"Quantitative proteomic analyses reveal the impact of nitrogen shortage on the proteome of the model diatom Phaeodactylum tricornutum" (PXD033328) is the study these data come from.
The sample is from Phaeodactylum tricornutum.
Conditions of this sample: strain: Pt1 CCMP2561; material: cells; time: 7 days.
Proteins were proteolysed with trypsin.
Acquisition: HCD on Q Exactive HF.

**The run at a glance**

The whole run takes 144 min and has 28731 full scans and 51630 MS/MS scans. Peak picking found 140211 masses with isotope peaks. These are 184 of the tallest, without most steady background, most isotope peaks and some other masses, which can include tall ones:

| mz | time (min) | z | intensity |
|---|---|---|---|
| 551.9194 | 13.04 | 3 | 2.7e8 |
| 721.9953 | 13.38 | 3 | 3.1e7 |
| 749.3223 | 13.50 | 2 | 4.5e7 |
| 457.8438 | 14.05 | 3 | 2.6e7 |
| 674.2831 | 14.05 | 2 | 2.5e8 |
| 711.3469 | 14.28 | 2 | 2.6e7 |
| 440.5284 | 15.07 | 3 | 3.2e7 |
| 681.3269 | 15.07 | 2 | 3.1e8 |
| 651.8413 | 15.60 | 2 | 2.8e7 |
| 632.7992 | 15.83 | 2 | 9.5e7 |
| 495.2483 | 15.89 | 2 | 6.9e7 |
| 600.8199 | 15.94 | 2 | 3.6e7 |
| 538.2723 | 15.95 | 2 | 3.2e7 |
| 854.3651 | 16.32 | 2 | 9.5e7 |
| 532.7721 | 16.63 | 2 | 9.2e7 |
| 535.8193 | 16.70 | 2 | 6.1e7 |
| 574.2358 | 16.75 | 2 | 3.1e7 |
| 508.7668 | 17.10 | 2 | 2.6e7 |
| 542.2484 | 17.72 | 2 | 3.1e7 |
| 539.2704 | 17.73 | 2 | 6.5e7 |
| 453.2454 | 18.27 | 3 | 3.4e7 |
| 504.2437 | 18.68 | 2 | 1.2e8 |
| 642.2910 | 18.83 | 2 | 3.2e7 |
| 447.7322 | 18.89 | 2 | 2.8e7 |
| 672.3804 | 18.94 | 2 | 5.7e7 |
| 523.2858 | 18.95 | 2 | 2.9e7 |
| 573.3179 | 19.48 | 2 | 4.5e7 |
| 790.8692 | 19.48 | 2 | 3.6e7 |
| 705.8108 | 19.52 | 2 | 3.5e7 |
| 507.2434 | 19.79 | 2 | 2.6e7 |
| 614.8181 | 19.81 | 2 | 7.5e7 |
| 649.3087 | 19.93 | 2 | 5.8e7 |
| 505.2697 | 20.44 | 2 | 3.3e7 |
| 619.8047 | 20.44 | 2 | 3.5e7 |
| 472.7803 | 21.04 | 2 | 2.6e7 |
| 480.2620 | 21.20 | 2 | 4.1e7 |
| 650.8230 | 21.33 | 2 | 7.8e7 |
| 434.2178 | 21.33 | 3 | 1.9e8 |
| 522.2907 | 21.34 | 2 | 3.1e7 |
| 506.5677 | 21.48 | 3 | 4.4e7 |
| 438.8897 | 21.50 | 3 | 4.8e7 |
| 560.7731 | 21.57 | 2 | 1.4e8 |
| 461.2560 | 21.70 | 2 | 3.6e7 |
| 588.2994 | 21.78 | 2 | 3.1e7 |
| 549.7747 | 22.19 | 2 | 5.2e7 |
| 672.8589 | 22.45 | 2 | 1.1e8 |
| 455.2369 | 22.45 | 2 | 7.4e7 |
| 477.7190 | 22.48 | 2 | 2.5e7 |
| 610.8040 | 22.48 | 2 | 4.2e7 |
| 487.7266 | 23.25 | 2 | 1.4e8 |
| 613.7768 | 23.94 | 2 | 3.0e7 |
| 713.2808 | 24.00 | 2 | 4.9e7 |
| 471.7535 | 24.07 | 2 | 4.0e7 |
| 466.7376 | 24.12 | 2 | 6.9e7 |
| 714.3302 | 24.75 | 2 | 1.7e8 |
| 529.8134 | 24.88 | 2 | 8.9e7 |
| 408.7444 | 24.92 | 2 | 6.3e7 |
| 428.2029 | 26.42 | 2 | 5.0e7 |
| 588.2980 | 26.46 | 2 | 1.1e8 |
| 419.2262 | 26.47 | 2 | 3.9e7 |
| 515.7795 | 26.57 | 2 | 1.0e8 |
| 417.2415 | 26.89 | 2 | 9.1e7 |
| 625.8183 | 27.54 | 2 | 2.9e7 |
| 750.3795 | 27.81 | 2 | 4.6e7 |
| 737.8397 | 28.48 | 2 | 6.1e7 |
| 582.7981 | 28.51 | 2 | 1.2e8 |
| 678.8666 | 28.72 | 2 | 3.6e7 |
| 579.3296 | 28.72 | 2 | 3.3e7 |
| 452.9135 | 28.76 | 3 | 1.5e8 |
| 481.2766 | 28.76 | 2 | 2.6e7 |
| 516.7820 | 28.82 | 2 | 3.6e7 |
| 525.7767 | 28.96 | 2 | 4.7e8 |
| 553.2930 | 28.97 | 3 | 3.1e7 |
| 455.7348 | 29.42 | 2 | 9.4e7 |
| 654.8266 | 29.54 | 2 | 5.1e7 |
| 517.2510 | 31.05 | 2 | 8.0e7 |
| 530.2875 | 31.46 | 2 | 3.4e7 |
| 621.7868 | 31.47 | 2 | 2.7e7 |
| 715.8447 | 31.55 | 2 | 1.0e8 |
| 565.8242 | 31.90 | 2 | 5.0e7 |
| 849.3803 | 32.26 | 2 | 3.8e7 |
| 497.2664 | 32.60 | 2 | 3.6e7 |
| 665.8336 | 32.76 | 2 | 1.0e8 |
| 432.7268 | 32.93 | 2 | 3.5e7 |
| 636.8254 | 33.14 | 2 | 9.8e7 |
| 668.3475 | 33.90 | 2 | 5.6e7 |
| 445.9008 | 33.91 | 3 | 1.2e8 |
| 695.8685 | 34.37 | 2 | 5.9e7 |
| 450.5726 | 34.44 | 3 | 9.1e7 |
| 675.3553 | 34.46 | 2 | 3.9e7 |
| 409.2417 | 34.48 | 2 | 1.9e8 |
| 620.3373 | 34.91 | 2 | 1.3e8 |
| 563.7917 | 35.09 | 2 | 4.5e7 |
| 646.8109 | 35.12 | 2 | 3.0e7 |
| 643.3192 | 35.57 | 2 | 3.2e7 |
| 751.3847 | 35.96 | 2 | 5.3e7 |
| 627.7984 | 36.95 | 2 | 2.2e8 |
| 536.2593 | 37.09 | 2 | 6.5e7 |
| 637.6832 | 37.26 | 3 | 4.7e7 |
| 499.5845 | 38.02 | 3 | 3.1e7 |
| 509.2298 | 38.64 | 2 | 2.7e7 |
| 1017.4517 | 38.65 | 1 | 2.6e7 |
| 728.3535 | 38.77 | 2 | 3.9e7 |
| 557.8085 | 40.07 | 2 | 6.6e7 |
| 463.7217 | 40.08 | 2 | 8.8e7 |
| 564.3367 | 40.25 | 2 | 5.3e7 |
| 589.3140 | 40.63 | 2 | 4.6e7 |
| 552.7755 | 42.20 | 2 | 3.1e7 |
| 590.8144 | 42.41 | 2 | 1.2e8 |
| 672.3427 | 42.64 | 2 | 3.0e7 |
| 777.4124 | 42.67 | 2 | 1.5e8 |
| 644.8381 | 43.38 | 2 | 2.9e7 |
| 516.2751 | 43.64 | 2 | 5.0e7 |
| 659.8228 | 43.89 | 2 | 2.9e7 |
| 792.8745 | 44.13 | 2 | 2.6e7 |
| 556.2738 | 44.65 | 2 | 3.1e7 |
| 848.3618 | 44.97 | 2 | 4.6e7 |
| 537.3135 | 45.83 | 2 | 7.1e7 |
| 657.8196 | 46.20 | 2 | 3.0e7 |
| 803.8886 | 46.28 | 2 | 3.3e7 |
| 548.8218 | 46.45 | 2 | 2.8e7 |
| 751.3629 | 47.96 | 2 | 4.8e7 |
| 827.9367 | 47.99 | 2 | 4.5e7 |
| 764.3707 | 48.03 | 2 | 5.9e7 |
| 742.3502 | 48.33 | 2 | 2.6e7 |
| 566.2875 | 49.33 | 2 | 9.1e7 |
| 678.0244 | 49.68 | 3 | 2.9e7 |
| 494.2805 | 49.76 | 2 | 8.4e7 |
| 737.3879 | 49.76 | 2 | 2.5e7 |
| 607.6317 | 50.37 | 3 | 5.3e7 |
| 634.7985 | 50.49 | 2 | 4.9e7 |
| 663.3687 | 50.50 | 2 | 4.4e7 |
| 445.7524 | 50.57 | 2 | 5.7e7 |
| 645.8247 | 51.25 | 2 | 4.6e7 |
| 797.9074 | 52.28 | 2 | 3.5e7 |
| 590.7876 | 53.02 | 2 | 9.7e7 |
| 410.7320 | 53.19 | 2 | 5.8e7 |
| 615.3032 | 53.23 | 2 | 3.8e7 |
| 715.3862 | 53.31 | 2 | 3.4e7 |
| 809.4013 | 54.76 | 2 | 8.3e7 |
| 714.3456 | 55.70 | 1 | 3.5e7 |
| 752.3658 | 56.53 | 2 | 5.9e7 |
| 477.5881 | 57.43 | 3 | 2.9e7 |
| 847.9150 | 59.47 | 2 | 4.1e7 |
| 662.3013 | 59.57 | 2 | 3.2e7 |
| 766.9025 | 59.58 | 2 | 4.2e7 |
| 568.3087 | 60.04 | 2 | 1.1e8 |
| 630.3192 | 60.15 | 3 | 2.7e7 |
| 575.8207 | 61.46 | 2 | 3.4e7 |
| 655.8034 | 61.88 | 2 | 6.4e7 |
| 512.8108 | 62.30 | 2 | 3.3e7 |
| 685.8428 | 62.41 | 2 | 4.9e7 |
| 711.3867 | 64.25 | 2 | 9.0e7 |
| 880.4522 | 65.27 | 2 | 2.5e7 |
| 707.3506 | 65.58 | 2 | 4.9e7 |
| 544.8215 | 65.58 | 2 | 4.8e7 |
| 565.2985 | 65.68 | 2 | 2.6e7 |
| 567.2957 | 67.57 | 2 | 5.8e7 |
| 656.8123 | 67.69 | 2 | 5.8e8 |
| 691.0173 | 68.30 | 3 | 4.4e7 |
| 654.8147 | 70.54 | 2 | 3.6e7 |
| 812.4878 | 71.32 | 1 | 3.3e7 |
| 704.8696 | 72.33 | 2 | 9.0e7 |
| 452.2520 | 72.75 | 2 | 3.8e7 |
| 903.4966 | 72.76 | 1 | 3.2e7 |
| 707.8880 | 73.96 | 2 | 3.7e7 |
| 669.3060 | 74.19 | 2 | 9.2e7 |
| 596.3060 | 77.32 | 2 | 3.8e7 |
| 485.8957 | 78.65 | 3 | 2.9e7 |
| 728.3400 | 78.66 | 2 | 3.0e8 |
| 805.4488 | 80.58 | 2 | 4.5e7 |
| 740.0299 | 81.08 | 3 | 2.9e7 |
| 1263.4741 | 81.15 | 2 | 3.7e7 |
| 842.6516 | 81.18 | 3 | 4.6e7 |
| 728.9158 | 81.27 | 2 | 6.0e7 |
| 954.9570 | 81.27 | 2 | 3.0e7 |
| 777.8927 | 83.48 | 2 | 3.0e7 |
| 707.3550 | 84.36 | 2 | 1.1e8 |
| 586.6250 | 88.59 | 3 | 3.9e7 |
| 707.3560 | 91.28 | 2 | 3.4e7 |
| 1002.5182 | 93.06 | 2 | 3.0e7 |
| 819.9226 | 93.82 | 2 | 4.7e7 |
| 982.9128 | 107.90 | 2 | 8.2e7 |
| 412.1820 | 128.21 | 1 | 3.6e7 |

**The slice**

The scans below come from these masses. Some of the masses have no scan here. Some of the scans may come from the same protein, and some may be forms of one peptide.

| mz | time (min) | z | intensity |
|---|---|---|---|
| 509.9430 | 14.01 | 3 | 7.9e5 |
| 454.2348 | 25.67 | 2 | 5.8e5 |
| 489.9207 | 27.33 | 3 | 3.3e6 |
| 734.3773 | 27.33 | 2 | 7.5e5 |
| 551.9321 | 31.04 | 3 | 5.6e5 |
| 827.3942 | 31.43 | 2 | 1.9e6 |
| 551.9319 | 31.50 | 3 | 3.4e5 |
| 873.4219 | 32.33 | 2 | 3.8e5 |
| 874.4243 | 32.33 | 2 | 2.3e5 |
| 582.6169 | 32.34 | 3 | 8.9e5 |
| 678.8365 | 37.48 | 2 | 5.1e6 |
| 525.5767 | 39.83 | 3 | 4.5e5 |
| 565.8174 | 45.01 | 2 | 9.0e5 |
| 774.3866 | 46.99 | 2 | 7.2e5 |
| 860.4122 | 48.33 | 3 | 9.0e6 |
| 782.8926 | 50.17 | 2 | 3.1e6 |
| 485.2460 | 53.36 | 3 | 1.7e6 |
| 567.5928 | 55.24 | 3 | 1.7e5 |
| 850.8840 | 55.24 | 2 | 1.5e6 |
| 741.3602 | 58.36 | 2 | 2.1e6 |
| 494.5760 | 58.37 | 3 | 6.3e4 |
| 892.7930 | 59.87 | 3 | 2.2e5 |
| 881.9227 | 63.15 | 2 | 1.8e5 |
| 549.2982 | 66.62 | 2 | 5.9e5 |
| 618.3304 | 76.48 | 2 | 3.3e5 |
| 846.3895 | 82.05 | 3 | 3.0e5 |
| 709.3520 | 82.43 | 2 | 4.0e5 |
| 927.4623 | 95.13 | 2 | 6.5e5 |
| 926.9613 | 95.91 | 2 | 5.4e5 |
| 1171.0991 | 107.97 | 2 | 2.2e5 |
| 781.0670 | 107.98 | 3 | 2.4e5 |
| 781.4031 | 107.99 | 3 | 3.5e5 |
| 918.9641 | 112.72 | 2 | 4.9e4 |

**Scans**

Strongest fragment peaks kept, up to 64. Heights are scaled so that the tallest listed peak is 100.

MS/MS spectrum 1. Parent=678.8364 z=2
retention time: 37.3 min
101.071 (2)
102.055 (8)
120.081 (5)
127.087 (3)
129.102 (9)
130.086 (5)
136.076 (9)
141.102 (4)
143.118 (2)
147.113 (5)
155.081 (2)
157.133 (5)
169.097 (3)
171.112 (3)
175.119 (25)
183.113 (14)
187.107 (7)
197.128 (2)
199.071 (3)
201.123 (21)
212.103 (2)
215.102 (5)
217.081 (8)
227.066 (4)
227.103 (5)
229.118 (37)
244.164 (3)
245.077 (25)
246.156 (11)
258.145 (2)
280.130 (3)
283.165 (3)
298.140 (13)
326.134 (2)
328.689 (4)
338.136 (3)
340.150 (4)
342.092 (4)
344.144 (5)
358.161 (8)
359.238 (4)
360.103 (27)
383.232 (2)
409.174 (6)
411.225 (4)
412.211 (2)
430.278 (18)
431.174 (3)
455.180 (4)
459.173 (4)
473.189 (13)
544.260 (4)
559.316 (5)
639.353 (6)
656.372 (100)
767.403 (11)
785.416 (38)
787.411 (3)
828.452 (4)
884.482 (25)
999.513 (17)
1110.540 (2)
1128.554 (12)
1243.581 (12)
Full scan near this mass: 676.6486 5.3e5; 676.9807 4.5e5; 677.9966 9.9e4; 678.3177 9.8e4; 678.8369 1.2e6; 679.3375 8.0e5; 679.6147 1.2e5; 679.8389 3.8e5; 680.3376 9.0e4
Candidate: LDEDVEPEAIAR
Probability: 99%
From: Cell division cycle protein 48 (hCdc48, B5Y3R0)
Fragment assignments: 102.055: Imm-E, 175.119: y1, 187.107: int. DV-28, 201.123: a2, 215.102: int. DV, 217.081: int. DE-28, 227.066: int. DE-18, 227.103: int. EP, 229.118: b2, 245.077: int. DE, 246.156: y2, 280.130: int. PEA-18, 298.140: int. PEA, 326.134: int. EDV-18, 328.689: y6(2+), 340.150: b3-18, 342.092: int. DED-18, 344.144: int. EDV, 358.161: b3, 359.238: y3, 360.103: int. DED, 411.225: int. PEAI, 430.278: y4, 455.180: b4-18, 459.173: int. DEDV, 473.189: b4, 559.316: y5, 639.353: y6-17, 656.372: y6, 767.403: y7-18, 785.416: y7, 884.482: y8, 999.513: y9, 1110.540: y10-18, 1128.554: y10, 1243.581: y11

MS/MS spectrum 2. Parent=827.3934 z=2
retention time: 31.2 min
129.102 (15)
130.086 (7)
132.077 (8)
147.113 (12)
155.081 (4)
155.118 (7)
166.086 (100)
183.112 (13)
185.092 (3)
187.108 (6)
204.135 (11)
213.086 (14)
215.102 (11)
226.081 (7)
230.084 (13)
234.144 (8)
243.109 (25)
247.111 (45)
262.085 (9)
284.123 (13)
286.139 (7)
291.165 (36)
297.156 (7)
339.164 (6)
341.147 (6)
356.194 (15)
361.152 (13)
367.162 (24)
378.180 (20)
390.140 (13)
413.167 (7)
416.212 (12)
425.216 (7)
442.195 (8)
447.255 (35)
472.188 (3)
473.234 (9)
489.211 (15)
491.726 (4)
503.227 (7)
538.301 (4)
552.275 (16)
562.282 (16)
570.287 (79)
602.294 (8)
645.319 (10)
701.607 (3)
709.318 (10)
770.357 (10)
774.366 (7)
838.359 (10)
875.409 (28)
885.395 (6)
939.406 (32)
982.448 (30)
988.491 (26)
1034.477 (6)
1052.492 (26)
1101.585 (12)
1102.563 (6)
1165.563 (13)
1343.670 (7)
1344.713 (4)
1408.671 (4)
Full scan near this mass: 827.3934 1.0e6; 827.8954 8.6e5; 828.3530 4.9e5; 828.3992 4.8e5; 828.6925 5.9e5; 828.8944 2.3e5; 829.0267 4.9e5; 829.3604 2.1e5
Candidate: VM(+15.99)NQLLTEM(+15.99)DGVGSK
Probability: 99%
From: Cell division cycle protein 48 (hCdc48, B5Y3R0)
Fragment assignments: 129.102: y1-18, 130.086: y1-17, 147.113: y1, 183.112: b2-64, 234.144: y2, 247.111: b2, 291.165: y3, 297.156: b3-64, 356.194: int. NQL, 361.152: b3, 390.140: int. M(+15.99)NQ, 425.216: b4-64, 447.255: y5, 472.188: b4-17, 489.211: b4, 503.227: int. M(+15.99)NQL, 562.282: y6, 602.294: b5, 645.319: y7-64, 709.318: y7, 774.366: y8-64, 838.359: y8, 875.409: y9-64, 939.406: y9, 988.491: y10-64, 1034.477: y10-18, 1052.492: y10, 1165.563: y11, 1343.670: y13-64

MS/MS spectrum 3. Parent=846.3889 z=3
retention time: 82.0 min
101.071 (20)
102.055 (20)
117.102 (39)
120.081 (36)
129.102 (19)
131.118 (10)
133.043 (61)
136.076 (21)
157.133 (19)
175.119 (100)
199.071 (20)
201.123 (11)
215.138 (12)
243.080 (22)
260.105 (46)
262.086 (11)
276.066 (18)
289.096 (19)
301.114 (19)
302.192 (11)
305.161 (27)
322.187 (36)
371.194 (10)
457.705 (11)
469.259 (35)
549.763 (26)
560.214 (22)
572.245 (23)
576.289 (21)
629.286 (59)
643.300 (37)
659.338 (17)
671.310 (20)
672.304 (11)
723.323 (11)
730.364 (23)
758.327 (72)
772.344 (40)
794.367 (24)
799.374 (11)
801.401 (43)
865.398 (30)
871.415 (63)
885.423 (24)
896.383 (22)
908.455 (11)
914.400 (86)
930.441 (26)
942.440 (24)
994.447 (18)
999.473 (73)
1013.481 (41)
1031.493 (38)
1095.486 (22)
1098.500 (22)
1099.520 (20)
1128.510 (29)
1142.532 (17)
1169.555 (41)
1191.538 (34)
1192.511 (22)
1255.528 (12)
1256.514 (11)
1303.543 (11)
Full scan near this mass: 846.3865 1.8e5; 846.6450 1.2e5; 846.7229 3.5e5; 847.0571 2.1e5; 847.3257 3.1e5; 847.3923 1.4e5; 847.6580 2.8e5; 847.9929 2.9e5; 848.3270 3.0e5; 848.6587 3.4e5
Candidate: ETHGFVGADIAALC(+57.02)TEAAM(+15.99)QC(+57.02)IR
Probability: 99%
From: Cell division cycle protein 48 (hCdc48, B5Y3R0)
Fragment assignments: 101.071: Imm-Q, 102.055: a1, 120.081: Imm-F, 133.043: Imm-C(cam), 175.119: y1, 371.194: int. ADIA, 457.705: b9(2+), 549.763: b11(2+), 572.245: b5, 576.289: y4, 671.310: b6, 723.323: y5, 730.364: y6-64, 794.367: y6, 799.374: b8, 801.401: y7-64, 865.398: y7, 896.383: b9-18, 914.400: b9, 930.441: y8-64, 994.447: y8, 1031.493: y9-64, 1095.486: y9, 1098.500: b11, 1169.555: b12, 1255.528: y10

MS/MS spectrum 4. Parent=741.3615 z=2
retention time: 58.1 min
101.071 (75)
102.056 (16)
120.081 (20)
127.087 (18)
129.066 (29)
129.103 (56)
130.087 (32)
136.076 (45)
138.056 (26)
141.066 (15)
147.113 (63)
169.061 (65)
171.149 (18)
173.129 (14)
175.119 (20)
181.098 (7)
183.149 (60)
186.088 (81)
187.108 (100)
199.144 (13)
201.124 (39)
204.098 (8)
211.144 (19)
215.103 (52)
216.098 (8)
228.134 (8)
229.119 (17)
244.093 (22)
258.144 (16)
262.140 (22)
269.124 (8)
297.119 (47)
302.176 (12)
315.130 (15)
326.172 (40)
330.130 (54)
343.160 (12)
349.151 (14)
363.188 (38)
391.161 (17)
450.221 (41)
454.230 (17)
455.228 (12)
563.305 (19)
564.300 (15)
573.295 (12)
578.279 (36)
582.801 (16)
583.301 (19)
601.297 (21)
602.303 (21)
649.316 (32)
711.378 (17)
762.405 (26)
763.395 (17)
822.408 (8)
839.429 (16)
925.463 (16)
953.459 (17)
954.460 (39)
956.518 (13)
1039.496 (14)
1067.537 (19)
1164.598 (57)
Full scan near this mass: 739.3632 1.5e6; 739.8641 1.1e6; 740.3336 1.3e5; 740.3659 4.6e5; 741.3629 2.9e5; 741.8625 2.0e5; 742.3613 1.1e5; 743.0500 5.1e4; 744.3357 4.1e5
Candidate: DVDLNYLASQTDK
Probability: 99%
From: Cell division cycle protein 48 (hCdc48, B5Y3R0)
Fragment assignments: 101.071: Imm-Q, 129.103: y1-18, 130.087: y1-17, 136.076: Imm-Y, 147.113: y1, 187.108: a2, 215.103: b2, 262.140: y2, 330.130: b3, 343.160: int. DLN, 363.188: y3, 454.230: y8-18(2+), 578.279: y5, 649.316: y6, 762.405: y7, 925.463: y8

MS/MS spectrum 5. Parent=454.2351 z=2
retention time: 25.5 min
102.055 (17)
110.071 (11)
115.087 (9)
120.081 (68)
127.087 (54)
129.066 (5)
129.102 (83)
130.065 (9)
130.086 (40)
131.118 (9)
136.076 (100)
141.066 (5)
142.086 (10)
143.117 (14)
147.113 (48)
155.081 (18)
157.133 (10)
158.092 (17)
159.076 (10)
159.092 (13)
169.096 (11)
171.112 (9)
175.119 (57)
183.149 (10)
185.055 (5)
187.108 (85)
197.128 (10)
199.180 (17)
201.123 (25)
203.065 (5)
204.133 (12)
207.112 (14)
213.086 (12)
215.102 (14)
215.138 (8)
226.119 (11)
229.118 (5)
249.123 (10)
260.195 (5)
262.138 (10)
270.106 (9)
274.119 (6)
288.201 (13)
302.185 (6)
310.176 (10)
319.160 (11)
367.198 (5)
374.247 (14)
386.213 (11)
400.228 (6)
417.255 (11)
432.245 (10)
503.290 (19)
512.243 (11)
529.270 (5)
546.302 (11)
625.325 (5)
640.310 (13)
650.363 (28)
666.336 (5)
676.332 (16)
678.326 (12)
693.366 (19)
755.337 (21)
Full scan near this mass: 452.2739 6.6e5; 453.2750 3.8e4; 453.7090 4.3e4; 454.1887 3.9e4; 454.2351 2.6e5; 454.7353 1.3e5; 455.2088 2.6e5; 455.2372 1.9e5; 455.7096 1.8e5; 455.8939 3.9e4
Candidate: DVFEK(+43.01)AR
Probability: 85%
Other contenders: something unlisted (15%)
From: Cell division cycle protein 48 (hCdc48, B5Y3R0)
Fragment assignments: 102.055: Imm-E, 120.081: Imm-F, 158.092: y1-17, 175.119: y1, 187.108: a2, 215.102: b2, 400.228: y3-17, 417.255: y3, 529.270: y4-17, 546.302: y4, 676.332: y5-17, 693.366: y5

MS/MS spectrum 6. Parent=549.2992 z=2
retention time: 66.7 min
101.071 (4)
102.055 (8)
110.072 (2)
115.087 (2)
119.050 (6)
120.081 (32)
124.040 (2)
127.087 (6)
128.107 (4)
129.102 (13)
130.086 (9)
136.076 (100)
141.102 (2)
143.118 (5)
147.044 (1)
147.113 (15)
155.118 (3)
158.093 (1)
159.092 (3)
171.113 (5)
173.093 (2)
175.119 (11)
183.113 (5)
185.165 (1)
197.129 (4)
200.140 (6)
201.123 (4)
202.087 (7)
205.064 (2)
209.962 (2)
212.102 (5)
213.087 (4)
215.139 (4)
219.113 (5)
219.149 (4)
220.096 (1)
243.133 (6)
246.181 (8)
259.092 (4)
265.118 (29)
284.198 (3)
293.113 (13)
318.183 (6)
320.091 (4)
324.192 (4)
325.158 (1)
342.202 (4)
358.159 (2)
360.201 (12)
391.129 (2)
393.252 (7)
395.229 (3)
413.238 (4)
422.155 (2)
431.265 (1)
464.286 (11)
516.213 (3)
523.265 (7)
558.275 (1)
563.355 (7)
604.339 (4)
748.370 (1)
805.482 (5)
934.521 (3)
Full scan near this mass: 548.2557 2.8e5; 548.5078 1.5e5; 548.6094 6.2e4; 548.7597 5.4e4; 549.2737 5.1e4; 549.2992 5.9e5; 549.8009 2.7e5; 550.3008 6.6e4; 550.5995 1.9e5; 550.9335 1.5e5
Candidate: YEELVAFVK
Probability: 99%
From: Helicase-associated domain-containing protein (PHATRDRAFT_42568, B7FNS6)
Fragment assignments: 102.055: Imm-E, 120.081: Imm-F, 129.102: y1-18, 130.086: y1-17, 136.076: Imm-Y, 143.118: int. VA-28, 147.113: y1, 171.113: int. VA, 215.139: int. EL-28, 219.113: int. AF, 243.133: int. EL, 246.181: y2, 259.092: int. EE, 265.118: a2, 284.198: int. LVA, 293.113: b2, 318.183: int. VAF, 324.192: int. ELV-18, 342.202: int. ELV, 393.252: y3, 413.238: int. ELVA, 422.155: b3, 431.265: int. LVAF, 464.286: y4, 563.355: y5, 805.482: y7, 934.521: y8

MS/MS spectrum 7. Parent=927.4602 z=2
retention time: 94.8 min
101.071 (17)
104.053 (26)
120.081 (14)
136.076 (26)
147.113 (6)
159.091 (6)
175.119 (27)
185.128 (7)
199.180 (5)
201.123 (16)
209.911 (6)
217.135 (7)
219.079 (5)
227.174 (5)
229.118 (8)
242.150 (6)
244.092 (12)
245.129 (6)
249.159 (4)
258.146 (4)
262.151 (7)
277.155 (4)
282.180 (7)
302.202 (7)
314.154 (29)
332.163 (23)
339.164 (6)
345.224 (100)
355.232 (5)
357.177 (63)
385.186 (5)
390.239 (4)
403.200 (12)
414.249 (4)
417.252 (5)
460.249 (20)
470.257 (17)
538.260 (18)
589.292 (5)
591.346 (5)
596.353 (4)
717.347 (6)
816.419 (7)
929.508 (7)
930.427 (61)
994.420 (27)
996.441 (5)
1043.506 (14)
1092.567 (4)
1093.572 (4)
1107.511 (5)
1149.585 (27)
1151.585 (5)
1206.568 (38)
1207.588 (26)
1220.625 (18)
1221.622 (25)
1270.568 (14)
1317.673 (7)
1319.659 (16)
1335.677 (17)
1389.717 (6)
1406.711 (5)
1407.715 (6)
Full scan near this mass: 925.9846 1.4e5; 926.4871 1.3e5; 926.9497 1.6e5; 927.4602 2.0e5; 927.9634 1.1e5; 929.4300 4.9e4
Candidate: LDQLIYIPM(+15.99)PDFESR at M+1
Probability: 99%
From: Cell division cycle protein 48 (hCdc48, B5Y3R0)
Fragment assignments: 101.071: Imm-Q, 104.053: Imm-M, 120.081: Imm-F, 136.076: Imm-Y, 175.119: y1, 201.123: a2, 229.118: b2, 245.129: y2-17, 262.151: y2, 339.164: b3-18, 355.232: int. QLI, 357.177: b3, 390.239: int. LIY, 470.257: b4, 538.260: y4, 930.427: y8-64, 994.420: y8, 1043.506: y9-64, 1107.511: y9, 1206.568: y10-64, 1270.568: y10, 1319.659: y11-64

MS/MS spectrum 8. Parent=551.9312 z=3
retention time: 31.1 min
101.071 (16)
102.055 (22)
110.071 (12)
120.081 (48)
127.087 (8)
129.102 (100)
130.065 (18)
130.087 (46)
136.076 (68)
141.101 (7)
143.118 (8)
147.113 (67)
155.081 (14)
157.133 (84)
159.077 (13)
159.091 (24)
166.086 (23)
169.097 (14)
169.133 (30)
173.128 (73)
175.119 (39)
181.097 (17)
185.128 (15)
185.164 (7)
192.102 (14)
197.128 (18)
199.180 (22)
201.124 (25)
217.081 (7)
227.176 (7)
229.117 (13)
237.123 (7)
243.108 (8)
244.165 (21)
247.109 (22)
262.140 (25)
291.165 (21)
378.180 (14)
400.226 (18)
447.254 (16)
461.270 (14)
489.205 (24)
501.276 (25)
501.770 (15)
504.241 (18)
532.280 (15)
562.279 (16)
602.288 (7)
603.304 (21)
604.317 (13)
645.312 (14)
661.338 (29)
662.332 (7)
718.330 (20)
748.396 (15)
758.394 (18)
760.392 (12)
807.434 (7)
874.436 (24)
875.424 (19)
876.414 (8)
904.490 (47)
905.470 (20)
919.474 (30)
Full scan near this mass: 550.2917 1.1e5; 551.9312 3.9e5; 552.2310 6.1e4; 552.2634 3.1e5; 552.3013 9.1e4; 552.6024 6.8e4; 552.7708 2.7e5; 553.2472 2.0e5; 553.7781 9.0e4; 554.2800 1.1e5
The same neutral mass as scan 2, in a different charge state and at about the same time. Recurring here: that scan's b2, b4, b5, y1, y3, y5 and y6.
Candidate: VM(+15.99)NQLLTEM(+15.99)DGVGSK
Probability: 90%
From: Cell division cycle protein 48 (hCdc48, B5Y3R0)
Fragment assignments: 101.071: Imm-Q, 102.055: Imm-E, 129.102: y1-18, 130.087: y1-17, 147.113: y1, 247.109: b2, 291.165: y3, 447.254: y5, 489.205: b4, 562.279: y6, 602.288: b5, 645.312: y7-64

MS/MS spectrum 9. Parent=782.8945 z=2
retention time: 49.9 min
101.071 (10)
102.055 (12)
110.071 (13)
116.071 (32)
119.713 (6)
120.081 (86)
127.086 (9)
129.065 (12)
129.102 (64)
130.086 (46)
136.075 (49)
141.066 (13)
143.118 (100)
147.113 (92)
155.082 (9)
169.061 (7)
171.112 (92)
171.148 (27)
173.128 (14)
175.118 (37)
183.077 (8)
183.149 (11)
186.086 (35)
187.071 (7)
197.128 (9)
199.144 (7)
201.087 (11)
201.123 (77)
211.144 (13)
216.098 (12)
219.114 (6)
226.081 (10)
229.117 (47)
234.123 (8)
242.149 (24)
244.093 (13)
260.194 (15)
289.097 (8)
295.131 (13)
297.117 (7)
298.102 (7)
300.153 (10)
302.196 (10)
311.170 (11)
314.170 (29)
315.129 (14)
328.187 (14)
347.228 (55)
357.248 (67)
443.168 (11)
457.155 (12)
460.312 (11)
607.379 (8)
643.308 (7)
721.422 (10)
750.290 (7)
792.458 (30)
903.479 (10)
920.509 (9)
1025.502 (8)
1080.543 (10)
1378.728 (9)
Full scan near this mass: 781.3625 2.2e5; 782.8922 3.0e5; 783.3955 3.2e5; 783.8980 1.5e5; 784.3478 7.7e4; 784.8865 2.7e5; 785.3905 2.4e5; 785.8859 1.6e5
Candidate: AVANEC(+57.02)QANFISIK
Probability: 99%
From: Cell division cycle protein 48 (hCdc48, B5Y3R0)
Fragment assignments: 101.071: Imm-Q, 102.055: Imm-E, 120.081: Imm-F, 129.102: y1-18, 130.086: y1-17, 143.118: a2, 147.113: y1, 171.112: b2, 173.128: int. IS-28, 186.086: int. AN, 201.123: int. IS, 216.098: int. NE-28, 226.081: int. NE-18, 242.149: b3, 244.093: int. NE, 260.194: y2, 289.097: int. C(+57.02)Q, 297.117: int. ANE-18, 315.129: int. ANE, 347.228: y3, 460.312: y4, 607.379: y5, 721.422: y6, 792.458: y7, 903.479: y8-17, 920.509: y8, 1080.543: y9

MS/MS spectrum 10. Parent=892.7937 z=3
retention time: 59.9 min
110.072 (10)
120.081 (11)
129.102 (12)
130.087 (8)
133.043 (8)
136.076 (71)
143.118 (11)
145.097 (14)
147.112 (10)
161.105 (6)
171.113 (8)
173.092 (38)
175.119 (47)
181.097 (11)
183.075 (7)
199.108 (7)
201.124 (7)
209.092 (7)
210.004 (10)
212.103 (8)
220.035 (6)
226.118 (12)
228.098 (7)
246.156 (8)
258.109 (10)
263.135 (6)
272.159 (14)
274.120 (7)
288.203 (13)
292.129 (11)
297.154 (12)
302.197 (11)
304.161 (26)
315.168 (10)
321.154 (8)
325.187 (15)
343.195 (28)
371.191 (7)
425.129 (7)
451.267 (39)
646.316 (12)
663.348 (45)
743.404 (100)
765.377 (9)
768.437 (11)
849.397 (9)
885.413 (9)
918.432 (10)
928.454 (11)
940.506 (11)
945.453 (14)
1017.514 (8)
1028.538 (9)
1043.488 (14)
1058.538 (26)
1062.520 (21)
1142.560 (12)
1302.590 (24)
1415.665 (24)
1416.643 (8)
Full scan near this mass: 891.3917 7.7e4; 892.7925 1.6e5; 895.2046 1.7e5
Candidate: TAVAAPTNHPPSSATTLLSDPSAAELR at M+1
Probability: 85%
Other contenders: something unlisted (15%)
From: Helicase-associated domain-containing protein (PHATRDRAFT_42568, B7FNS6)
Fragment assignments: 110.072: Imm-H, 145.097: a2, 173.092: b2, 175.119: y1, 272.159: b3, 288.203: y2, 315.168: y6-17(2+), 325.187: b4-18, 343.195: b4, 743.404: y7, 945.453: y9, 1058.538: y10

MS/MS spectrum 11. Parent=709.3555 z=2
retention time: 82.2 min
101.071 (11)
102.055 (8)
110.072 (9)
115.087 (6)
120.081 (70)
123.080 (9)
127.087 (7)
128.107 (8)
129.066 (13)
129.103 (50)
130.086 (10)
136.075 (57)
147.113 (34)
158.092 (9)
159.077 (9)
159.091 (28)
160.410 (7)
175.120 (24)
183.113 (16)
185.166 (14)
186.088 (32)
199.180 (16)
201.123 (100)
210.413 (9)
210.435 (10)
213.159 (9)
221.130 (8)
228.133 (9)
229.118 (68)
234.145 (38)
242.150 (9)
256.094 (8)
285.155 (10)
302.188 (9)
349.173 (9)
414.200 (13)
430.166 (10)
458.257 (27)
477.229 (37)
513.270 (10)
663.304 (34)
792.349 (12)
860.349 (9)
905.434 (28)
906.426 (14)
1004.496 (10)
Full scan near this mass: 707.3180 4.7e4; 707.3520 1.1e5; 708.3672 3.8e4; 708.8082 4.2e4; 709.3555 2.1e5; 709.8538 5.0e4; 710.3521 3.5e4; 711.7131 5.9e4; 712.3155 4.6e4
Candidate: DLGQVLEWGADSK
Probability: 90%
From: Phytanoyl-CoA dioxygenase family protein (PHATRDRAFT_37164, B7G2B1)
Fragment assignments: 101.071: Imm-Q, 102.055: Imm-E, 129.066: int. GA, 129.103: y1-18, 130.086: y1-17, 147.113: y1, 158.092: int. GQ-28, 159.091: Imm-W, 185.166: int. VL-28, 186.088: int. GQ, 201.123: a2, 213.159: int. VL, 228.133: int. QV, 229.118: b2, 234.145: y2, 285.155: int. GQV, 349.173: y3, 414.200: b4, 477.229: y5, 513.270: b5, 663.304: y6, 792.349: y7, 905.434: y8, 1004.496: y9

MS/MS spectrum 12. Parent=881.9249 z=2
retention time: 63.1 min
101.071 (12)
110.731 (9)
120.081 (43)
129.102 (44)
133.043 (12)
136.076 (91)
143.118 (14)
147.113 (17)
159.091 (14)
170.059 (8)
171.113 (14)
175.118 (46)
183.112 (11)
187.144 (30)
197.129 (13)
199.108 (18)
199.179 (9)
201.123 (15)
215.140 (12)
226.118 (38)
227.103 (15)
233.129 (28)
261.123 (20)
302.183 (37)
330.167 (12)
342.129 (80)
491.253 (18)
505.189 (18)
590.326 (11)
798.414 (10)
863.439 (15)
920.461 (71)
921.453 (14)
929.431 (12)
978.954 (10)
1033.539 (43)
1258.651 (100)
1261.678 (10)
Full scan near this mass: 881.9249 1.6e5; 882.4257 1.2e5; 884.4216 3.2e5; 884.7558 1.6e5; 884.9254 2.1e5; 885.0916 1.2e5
Candidate: YPEDPQLGSWVSTQR
Probability: 99%
From: Helicase-associated domain-containing protein (PHATRDRAFT_42568, B7FNS6)
Fragment assignments: 101.071: Imm-Q, 136.076: Imm-Y, 143.118: int. LG-28, 159.091: Imm-W, 171.113: int. LG, 175.118: y1, 199.108: int. PE-28, 226.118: int. PQ, 227.103: int. PE, 233.129: a2, 261.123: b2, 342.129: int. PED, 491.253: y4, 505.189: b4, 590.326: y5, 863.439: y7, 920.461: y8, 1033.539: y9, 1258.651: y11

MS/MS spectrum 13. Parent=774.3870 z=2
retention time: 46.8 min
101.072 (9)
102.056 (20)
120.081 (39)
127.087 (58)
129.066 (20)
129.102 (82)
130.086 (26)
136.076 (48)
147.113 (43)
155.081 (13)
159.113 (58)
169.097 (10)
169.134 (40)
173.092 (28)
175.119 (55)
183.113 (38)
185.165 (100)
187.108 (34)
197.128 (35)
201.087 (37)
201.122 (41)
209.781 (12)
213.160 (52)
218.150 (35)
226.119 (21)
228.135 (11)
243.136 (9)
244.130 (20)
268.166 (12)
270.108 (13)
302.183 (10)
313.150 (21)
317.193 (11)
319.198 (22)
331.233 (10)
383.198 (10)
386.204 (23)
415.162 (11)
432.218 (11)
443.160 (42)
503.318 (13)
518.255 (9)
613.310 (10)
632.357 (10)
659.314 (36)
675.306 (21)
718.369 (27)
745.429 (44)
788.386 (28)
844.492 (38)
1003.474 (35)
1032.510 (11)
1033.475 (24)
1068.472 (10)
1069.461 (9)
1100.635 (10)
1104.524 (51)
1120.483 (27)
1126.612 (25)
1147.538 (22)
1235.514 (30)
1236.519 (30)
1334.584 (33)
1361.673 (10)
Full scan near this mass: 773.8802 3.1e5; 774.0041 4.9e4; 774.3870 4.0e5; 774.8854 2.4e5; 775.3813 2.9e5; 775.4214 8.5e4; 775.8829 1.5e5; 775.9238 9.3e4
Candidate: SVGSITSQLQDDAAR
Probability: 99%
From: ABC transporter (PHATRDRAFT_21548, B7G341)
Fragment assignments: 101.072: Imm-Q, 159.113: a2, 169.097: b2-18, 175.119: y1, 187.108: b2, 226.119: b3-18, 244.130: b3, 313.150: b4-18, 317.193: y3, 432.218: y4, 675.306: y6, 788.386: y7, 1003.474: y9, 1104.524: y10, 1361.673: y13

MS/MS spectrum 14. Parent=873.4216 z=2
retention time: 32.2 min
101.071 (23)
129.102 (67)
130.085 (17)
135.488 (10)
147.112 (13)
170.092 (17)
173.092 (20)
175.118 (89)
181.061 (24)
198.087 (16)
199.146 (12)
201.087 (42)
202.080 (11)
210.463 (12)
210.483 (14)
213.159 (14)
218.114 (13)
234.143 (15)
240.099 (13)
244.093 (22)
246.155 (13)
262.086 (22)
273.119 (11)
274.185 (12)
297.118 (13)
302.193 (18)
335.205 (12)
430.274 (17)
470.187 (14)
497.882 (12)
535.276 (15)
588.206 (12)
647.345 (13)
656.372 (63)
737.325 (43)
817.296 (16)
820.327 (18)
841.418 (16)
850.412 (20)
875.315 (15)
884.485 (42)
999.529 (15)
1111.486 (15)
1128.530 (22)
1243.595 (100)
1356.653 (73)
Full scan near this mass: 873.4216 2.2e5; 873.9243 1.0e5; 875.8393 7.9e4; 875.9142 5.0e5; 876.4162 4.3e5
Compared with scan 1, the neutral mass is about 389.17 Da heavier. Shared peaks include scan 1's y1, y2, y4, y6, y8, y9 and y11.
Candidate: NM(+15.99)KLDEDVEPEAIAR
Probability: 99%
From: Cell division cycle protein 48 (hCdc48, B5Y3R0)
Fragment assignments: 175.118: y1, 198.087: b2-64, 246.155: y2, 262.086: b2, 430.274: y4, 656.372: y6, 841.418: p-64(2+), 884.485: y8, 999.529: y9, 1243.595: y11, 1356.653: y12

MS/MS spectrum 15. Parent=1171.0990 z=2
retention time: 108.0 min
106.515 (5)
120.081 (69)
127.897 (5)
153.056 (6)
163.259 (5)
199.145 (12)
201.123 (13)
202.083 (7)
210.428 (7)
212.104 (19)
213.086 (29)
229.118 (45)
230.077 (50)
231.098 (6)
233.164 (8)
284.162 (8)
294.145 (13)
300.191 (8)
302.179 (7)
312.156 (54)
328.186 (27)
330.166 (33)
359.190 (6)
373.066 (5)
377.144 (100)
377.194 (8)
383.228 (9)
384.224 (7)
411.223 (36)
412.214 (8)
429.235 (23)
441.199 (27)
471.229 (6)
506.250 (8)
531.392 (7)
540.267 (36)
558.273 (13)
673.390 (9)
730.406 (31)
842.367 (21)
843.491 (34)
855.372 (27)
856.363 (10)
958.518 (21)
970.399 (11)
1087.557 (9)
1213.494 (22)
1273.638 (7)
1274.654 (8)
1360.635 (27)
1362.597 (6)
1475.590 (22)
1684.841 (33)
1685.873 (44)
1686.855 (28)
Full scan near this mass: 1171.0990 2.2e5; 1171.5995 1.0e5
Candidate: ETVVEVPNISWEDIGGLEQVK
Probability: 99%
From: Cell division cycle protein 48 (hCdc48, B5Y3R0)
Fragment assignments: 213.086: b2-18, 231.098: b2, 300.191: int. TVV, 312.156: b3-18, 328.186: int. VVE, 330.166: b3, 411.223: b4-18, 429.235: b4, 540.267: b5-18, 558.273: b5, 673.390: y6, 730.406: y7, 843.491: y8, 958.518: y9, 1087.557: y10, 1273.638: y11, 1684.841: y15

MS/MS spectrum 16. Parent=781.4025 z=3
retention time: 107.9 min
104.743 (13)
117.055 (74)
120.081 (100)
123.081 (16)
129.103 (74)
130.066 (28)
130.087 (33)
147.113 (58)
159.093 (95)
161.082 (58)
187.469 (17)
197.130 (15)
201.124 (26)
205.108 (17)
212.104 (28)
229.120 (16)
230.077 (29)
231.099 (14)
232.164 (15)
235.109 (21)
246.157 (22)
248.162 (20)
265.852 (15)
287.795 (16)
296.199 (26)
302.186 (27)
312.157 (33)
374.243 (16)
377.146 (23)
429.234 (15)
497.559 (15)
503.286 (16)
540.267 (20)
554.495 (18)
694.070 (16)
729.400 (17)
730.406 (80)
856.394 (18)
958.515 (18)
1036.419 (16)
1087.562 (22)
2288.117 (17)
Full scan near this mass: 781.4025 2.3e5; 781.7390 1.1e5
Candidate: ETVVEVPNISWEDIGGLEQVK at M+1
Probability: 85%
Other contenders: something unlisted (15%)
From: Cell division cycle protein 48 (hCdc48, B5Y3R0)
Fragment assignments: 129.103: y1-18, 130.087: y1-17, 147.113: y1, 159.093: Imm-W, 231.099: b2, 312.157: b3-18, 374.243: y3, 429.234: b4, 503.286: y4, 540.267: b5-18, 730.406: y7, 958.515: y9, 1087.562: y10

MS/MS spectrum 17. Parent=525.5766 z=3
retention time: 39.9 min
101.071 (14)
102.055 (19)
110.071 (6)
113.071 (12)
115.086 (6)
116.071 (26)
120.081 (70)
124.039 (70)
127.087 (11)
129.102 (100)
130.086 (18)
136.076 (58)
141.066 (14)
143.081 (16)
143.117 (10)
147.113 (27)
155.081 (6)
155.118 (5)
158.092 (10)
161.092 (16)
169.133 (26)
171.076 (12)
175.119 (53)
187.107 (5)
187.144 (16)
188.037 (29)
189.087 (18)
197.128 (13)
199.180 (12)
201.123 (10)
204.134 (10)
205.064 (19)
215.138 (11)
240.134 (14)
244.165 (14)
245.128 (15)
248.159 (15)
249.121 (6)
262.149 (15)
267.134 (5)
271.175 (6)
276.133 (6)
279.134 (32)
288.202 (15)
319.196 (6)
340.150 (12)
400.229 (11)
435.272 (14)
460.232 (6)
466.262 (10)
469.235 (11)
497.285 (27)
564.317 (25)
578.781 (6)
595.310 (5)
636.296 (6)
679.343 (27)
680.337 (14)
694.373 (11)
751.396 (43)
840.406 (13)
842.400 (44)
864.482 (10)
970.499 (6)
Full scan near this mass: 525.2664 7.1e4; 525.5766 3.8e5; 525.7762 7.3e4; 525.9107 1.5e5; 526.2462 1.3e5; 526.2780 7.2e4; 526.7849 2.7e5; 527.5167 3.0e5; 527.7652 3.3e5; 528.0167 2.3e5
Candidate: GM(+15.99)VDGEKYDEFIR
Probability: 99%
From: Phytanoyl-CoA dioxygenase family protein (PHATRDRAFT_37164, B7G2B1)
Fragment assignments: 102.055: Imm-E, 120.081: Imm-F, 136.076: Imm-Y, 141.066: b2-64, 158.092: y1-17, 175.119: y1, 205.064: b2, 240.134: b3-64, 271.175: y2-17, 276.133: a3, 288.202: y2, 435.272: y3, 564.317: y4, 578.781: y9(2+), 636.296: y10(2+), 679.343: y5, 842.400: y6, 970.499: y7

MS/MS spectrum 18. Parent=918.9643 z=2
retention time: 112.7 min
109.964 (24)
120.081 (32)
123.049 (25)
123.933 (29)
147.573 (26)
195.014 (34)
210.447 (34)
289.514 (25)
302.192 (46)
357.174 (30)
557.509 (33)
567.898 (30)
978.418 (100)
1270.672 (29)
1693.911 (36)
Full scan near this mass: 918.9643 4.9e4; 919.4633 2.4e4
Candidate: LDQLIYIPMPDFESR
Probability: 60%
Other contenders: something unlisted (40%)
From: Cell division cycle protein 48 (hCdc48, B5Y3R0), if the peptide is right
Fragment assignments: 120.081: Imm-F, 357.174: b3, 978.418: y8

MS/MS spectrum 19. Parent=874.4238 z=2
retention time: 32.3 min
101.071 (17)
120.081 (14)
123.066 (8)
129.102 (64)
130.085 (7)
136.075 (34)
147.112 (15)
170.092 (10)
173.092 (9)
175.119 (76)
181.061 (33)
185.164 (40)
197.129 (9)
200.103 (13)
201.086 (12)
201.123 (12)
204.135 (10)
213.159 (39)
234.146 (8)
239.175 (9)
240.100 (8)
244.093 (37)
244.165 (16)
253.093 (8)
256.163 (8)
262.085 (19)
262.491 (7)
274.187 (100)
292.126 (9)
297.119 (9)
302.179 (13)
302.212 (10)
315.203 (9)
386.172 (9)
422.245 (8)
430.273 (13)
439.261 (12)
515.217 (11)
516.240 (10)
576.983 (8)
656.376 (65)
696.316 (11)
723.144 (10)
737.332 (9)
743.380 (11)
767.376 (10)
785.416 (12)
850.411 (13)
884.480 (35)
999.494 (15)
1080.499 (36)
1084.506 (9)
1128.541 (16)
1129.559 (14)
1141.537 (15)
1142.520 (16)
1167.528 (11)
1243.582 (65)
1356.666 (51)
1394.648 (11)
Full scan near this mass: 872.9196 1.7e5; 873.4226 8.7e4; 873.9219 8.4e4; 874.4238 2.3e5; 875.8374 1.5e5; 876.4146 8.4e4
Candidate: NM(+15.99)KLDEDVEPEAIAR at M+2
Probability: 99%
From: Cell division cycle protein 48 (hCdc48, B5Y3R0)
Fragment assignments: 175.119: y1, 256.163: int. AIA, 262.085: b2, 430.273: y4, 656.376: y6, 785.416: y7, 884.480: y8, 999.494: y9, 1128.541: y10, 1243.582: y11, 1356.666: y12

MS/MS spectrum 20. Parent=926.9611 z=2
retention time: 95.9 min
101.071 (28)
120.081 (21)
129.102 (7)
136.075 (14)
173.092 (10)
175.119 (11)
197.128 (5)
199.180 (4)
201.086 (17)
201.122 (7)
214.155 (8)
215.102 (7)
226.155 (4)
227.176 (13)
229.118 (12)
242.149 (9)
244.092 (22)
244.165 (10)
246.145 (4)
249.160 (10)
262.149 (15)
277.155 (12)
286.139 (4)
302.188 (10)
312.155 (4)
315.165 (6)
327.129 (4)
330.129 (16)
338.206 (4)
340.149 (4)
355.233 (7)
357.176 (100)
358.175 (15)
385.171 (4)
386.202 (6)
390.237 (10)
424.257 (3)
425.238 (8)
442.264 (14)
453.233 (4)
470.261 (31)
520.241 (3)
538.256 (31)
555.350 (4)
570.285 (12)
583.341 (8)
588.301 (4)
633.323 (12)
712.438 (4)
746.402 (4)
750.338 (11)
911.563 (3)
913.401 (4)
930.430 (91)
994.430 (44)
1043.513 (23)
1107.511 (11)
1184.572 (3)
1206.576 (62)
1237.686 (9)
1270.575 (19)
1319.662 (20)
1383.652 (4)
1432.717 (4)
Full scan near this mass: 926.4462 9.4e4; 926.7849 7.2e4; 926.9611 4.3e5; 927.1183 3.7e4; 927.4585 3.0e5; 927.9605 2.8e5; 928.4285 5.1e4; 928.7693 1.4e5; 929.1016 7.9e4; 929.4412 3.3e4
Candidate: LDQLIYIPM(+15.99)PDFESR
Probability: 99%
From: Cell division cycle protein 48 (hCdc48, B5Y3R0)
Fragment assignments: 101.071: Imm-Q, 120.081: Imm-F, 136.075: Imm-Y, 175.119: y1, 201.122: a2, 229.118: b2, 262.149: y2, 340.149: b3-17, 355.233: int. QLI, 357.176: b3, 390.237: int. LIY, 442.264: a4, 453.233: b4-17, 470.261: b4, 538.256: y4, 555.350: a5, 583.341: b5, 746.402: b6, 750.338: y6, 930.430: y8-64, 994.430: y8, 1043.513: y9-64, 1107.511: y9, 1206.576: y10-64, 1270.575: y10, 1319.662: y11-64, 1383.652: y11

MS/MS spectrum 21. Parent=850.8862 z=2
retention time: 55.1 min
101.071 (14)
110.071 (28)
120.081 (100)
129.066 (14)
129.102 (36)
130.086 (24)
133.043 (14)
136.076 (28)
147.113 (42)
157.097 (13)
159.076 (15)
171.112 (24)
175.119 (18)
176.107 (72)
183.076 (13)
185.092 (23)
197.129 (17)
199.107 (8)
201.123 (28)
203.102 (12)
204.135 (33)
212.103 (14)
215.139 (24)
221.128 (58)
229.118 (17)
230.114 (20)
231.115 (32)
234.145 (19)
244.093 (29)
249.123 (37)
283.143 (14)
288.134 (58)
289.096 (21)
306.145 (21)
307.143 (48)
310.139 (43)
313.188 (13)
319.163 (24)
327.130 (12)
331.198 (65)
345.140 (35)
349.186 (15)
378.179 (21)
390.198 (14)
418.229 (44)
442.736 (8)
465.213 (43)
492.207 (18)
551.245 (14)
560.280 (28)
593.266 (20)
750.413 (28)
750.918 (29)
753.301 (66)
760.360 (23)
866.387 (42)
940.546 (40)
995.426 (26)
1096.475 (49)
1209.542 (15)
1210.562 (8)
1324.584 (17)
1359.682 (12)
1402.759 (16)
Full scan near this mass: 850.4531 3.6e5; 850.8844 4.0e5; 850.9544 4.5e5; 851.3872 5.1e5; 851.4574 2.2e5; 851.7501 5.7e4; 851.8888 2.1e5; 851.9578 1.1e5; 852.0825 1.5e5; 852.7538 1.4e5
Candidate: FTGADLTEIC(+57.02)QSAC(+57.02)K
Probability: 99%
From: Cell division cycle protein 48 (hCdc48, B5Y3R0)
Fragment assignments: 101.071: Imm-Q, 120.081: Imm-F, 129.066: int. GA, 129.102: y1-18, 130.086: y1-17, 133.043: Imm-C(cam), 147.113: y1, 159.076: int. TG, 197.129: int. LT-18, 201.123: int. DL-28, 212.103: int. TGA-18, 215.139: int. LT, 221.128: a2, 229.118: int. DL, 230.114: int. TGA, 231.115: b2-18, 244.093: int. GAD, 249.123: b2, 288.134: b3-18, 289.096: int. C(+57.02)Q, 306.145: b3, 307.143: y2, 345.140: int. TGAD, 378.179: y3, 465.213: y4, 492.207: b5, 593.266: y5, 753.301: y6, 866.387: y7, 995.426: y8, 1096.475: y9, 1324.584: y11

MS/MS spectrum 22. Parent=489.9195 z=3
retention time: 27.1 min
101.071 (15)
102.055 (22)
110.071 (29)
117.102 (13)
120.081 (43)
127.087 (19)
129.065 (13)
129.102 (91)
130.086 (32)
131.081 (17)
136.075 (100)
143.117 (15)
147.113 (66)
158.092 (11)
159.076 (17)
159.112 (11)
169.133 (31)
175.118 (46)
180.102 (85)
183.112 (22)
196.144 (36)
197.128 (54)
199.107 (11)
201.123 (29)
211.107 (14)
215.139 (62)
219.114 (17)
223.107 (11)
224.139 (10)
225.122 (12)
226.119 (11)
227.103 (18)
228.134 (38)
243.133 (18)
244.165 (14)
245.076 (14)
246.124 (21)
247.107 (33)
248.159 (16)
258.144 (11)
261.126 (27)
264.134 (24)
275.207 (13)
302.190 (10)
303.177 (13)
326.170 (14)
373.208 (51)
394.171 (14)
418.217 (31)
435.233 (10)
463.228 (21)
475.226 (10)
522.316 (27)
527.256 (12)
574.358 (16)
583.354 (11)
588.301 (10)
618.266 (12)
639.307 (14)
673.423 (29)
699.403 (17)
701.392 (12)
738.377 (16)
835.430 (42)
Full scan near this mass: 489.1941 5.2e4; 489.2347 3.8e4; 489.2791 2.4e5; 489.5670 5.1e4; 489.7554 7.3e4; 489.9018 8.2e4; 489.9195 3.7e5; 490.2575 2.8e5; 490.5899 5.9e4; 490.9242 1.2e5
Candidate: ELVQYPVEHPEK
Probability: 99%
From: Cell division cycle protein 48 (hCdc48, B5Y3R0)
Fragment assignments: 101.071: Imm-Q, 102.055: a1, 110.071: Imm-H, 129.102: y1-18, 130.086: y1-17, 136.075: Imm-Y, 147.113: y1, 215.139: a2, 225.122: b2-18, 243.133: b2, 258.144: y2-18, 326.170: int. PVE, 373.208: y3, 418.217: y7(2+), 463.228: int. PVEH, 639.307: y5, 738.377: y6, 835.430: y7

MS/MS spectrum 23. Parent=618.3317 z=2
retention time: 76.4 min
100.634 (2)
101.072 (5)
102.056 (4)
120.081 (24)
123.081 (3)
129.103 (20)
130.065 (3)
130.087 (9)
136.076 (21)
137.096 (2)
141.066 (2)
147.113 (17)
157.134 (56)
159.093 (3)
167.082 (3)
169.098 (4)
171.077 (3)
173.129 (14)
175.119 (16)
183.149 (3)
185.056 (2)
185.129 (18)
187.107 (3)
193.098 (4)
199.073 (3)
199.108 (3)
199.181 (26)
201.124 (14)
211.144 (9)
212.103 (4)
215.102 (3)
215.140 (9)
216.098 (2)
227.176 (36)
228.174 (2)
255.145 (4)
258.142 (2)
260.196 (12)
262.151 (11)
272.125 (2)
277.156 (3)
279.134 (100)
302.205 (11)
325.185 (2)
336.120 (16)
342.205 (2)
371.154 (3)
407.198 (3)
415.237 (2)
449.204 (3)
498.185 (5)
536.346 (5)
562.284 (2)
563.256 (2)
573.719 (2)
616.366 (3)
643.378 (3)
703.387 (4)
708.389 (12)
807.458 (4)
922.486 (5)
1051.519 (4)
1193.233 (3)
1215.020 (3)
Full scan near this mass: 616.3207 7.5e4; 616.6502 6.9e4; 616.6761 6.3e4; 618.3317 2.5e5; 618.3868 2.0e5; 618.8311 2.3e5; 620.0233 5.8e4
Candidate: ALEDVGDYLLK
Probability: 99%
From: Xylose isomerase (PTTT1_LOCUS35086, A0A8J9TS61)
Fragment assignments: 102.056: Imm-E, 129.103: y1-18, 130.087: y1-17, 136.076: Imm-Y, 147.113: y1, 157.134: a2, 185.129: b2, 260.196: y2, 272.125: int. DVG, 336.120: int. GDY, 449.204: int. GDYL, 536.346: y4, 708.389: y6, 807.458: y7, 922.486: y8, 1051.519: y9

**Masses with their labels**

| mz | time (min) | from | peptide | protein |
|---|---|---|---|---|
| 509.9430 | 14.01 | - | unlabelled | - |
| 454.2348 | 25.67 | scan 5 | DVFEK(+43.01)AR | hCdc48 |
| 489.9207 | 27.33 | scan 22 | ELVQYPVEHPEK | hCdc48 |
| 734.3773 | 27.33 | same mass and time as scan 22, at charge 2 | ELVQYPVEHPEK | hCdc48 |
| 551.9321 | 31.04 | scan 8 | VM(+15.99)NQLLTEM(+15.99)DGVGSK | hCdc48 |
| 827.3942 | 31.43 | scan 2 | VM(+15.99)NQLLTEM(+15.99)DGVGSK | hCdc48 |
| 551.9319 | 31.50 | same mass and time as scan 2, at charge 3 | VM(+15.99)NQLLTEM(+15.99)DGVGSK | hCdc48 |
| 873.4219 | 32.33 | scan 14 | NM(+15.99)KLDEDVEPEAIAR | hCdc48 |
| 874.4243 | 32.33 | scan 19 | NM(+15.99)KLDEDVEPEAIAR at M+2 | hCdc48 |
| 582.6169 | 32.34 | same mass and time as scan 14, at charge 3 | NM(+15.99)KLDEDVEPEAIAR | hCdc48 |
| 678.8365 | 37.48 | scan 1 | LDEDVEPEAIAR | hCdc48 |
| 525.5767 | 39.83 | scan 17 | GM(+15.99)VDGEKYDEFIR | Phytanoyl-CoA dioxygenase family protein (B7G2B1) |
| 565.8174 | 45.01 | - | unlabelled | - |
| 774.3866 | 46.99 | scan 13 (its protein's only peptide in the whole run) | SVGSITSQLQDDAAR | ABC transporter (B7G341) (rests on one peptide) |
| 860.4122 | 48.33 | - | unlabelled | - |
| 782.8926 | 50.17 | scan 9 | AVANEC(+57.02)QANFISIK | hCdc48 |
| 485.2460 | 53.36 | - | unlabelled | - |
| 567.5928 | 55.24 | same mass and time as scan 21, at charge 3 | FTGADLTEIC(+57.02)QSAC(+57.02)K | hCdc48 |
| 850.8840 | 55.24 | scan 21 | FTGADLTEIC(+57.02)QSAC(+57.02)K | hCdc48 |
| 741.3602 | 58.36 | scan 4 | DVDLNYLASQTDK | hCdc48 |
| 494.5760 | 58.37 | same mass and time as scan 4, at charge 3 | DVDLNYLASQTDK | hCdc48 |
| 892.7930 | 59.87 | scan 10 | TAVAAPTNHPPSSATTLLSDPSAAELR at M+1 | Helicase-associated domain-containing protein (B7FNS6) |
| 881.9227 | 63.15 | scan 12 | YPEDPQLGSWVSTQR | Helicase-associated domain-containing protein (B7FNS6) |
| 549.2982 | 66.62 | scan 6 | YEELVAFVK | Helicase-associated domain-containing protein (B7FNS6) |
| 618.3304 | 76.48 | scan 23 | ALEDVGDYLLK | Xylose isomerase (A0A8J9TS61) |
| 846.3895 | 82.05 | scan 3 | ETHGFVGADIAALC(+57.02)TEAAM(+15.99)QC(+57.02)IR | hCdc48 |
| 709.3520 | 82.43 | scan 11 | DLGQVLEWGADSK | Phytanoyl-CoA dioxygenase family protein (B7G2B1) |
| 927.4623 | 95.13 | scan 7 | LDQLIYIPM(+15.99)PDFESR at M+1 | hCdc48 |
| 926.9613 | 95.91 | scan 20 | LDQLIYIPM(+15.99)PDFESR | hCdc48 |
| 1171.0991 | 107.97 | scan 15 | ETVVEVPNISWEDIGGLEQVK | hCdc48 |
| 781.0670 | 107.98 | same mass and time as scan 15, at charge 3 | ETVVEVPNISWEDIGGLEQVK | hCdc48 |
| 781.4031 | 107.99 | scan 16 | ETVVEVPNISWEDIGGLEQVK at M+1 | hCdc48 |
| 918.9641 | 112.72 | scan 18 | LDQLIYIPMPDFESR (uncertain) | hCdc48, if the peptide is right |

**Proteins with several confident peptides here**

- Scans 1, 2, 3, 4, 5, 7, 8, 9, 14, 15, 16, 19, 20, 21 and 22: 11 peptides of Cell division cycle protein 48 (hCdc48, B5Y3R0). These scans cover residues 384-421, 463-483, 488-499, 527-540, 558-564, 597-611, 636-650 and 666-693 of its 806 residues. Scan 18 may belong here too.
- Scans 6, 10 and 12: 3 peptides of Helicase-associated domain-containing protein (PHATRDRAFT_42568, B7FNS6). These scans cover residues 115-129, 174-182 and 449-475 of its 499 residues.
- Scans 11 and 17: 2 peptides of Phytanoyl-CoA dioxygenase family protein (PHATRDRAFT_37164, B7G2B1). These scans cover residues 79-91 and 196-208 of its 305 residues.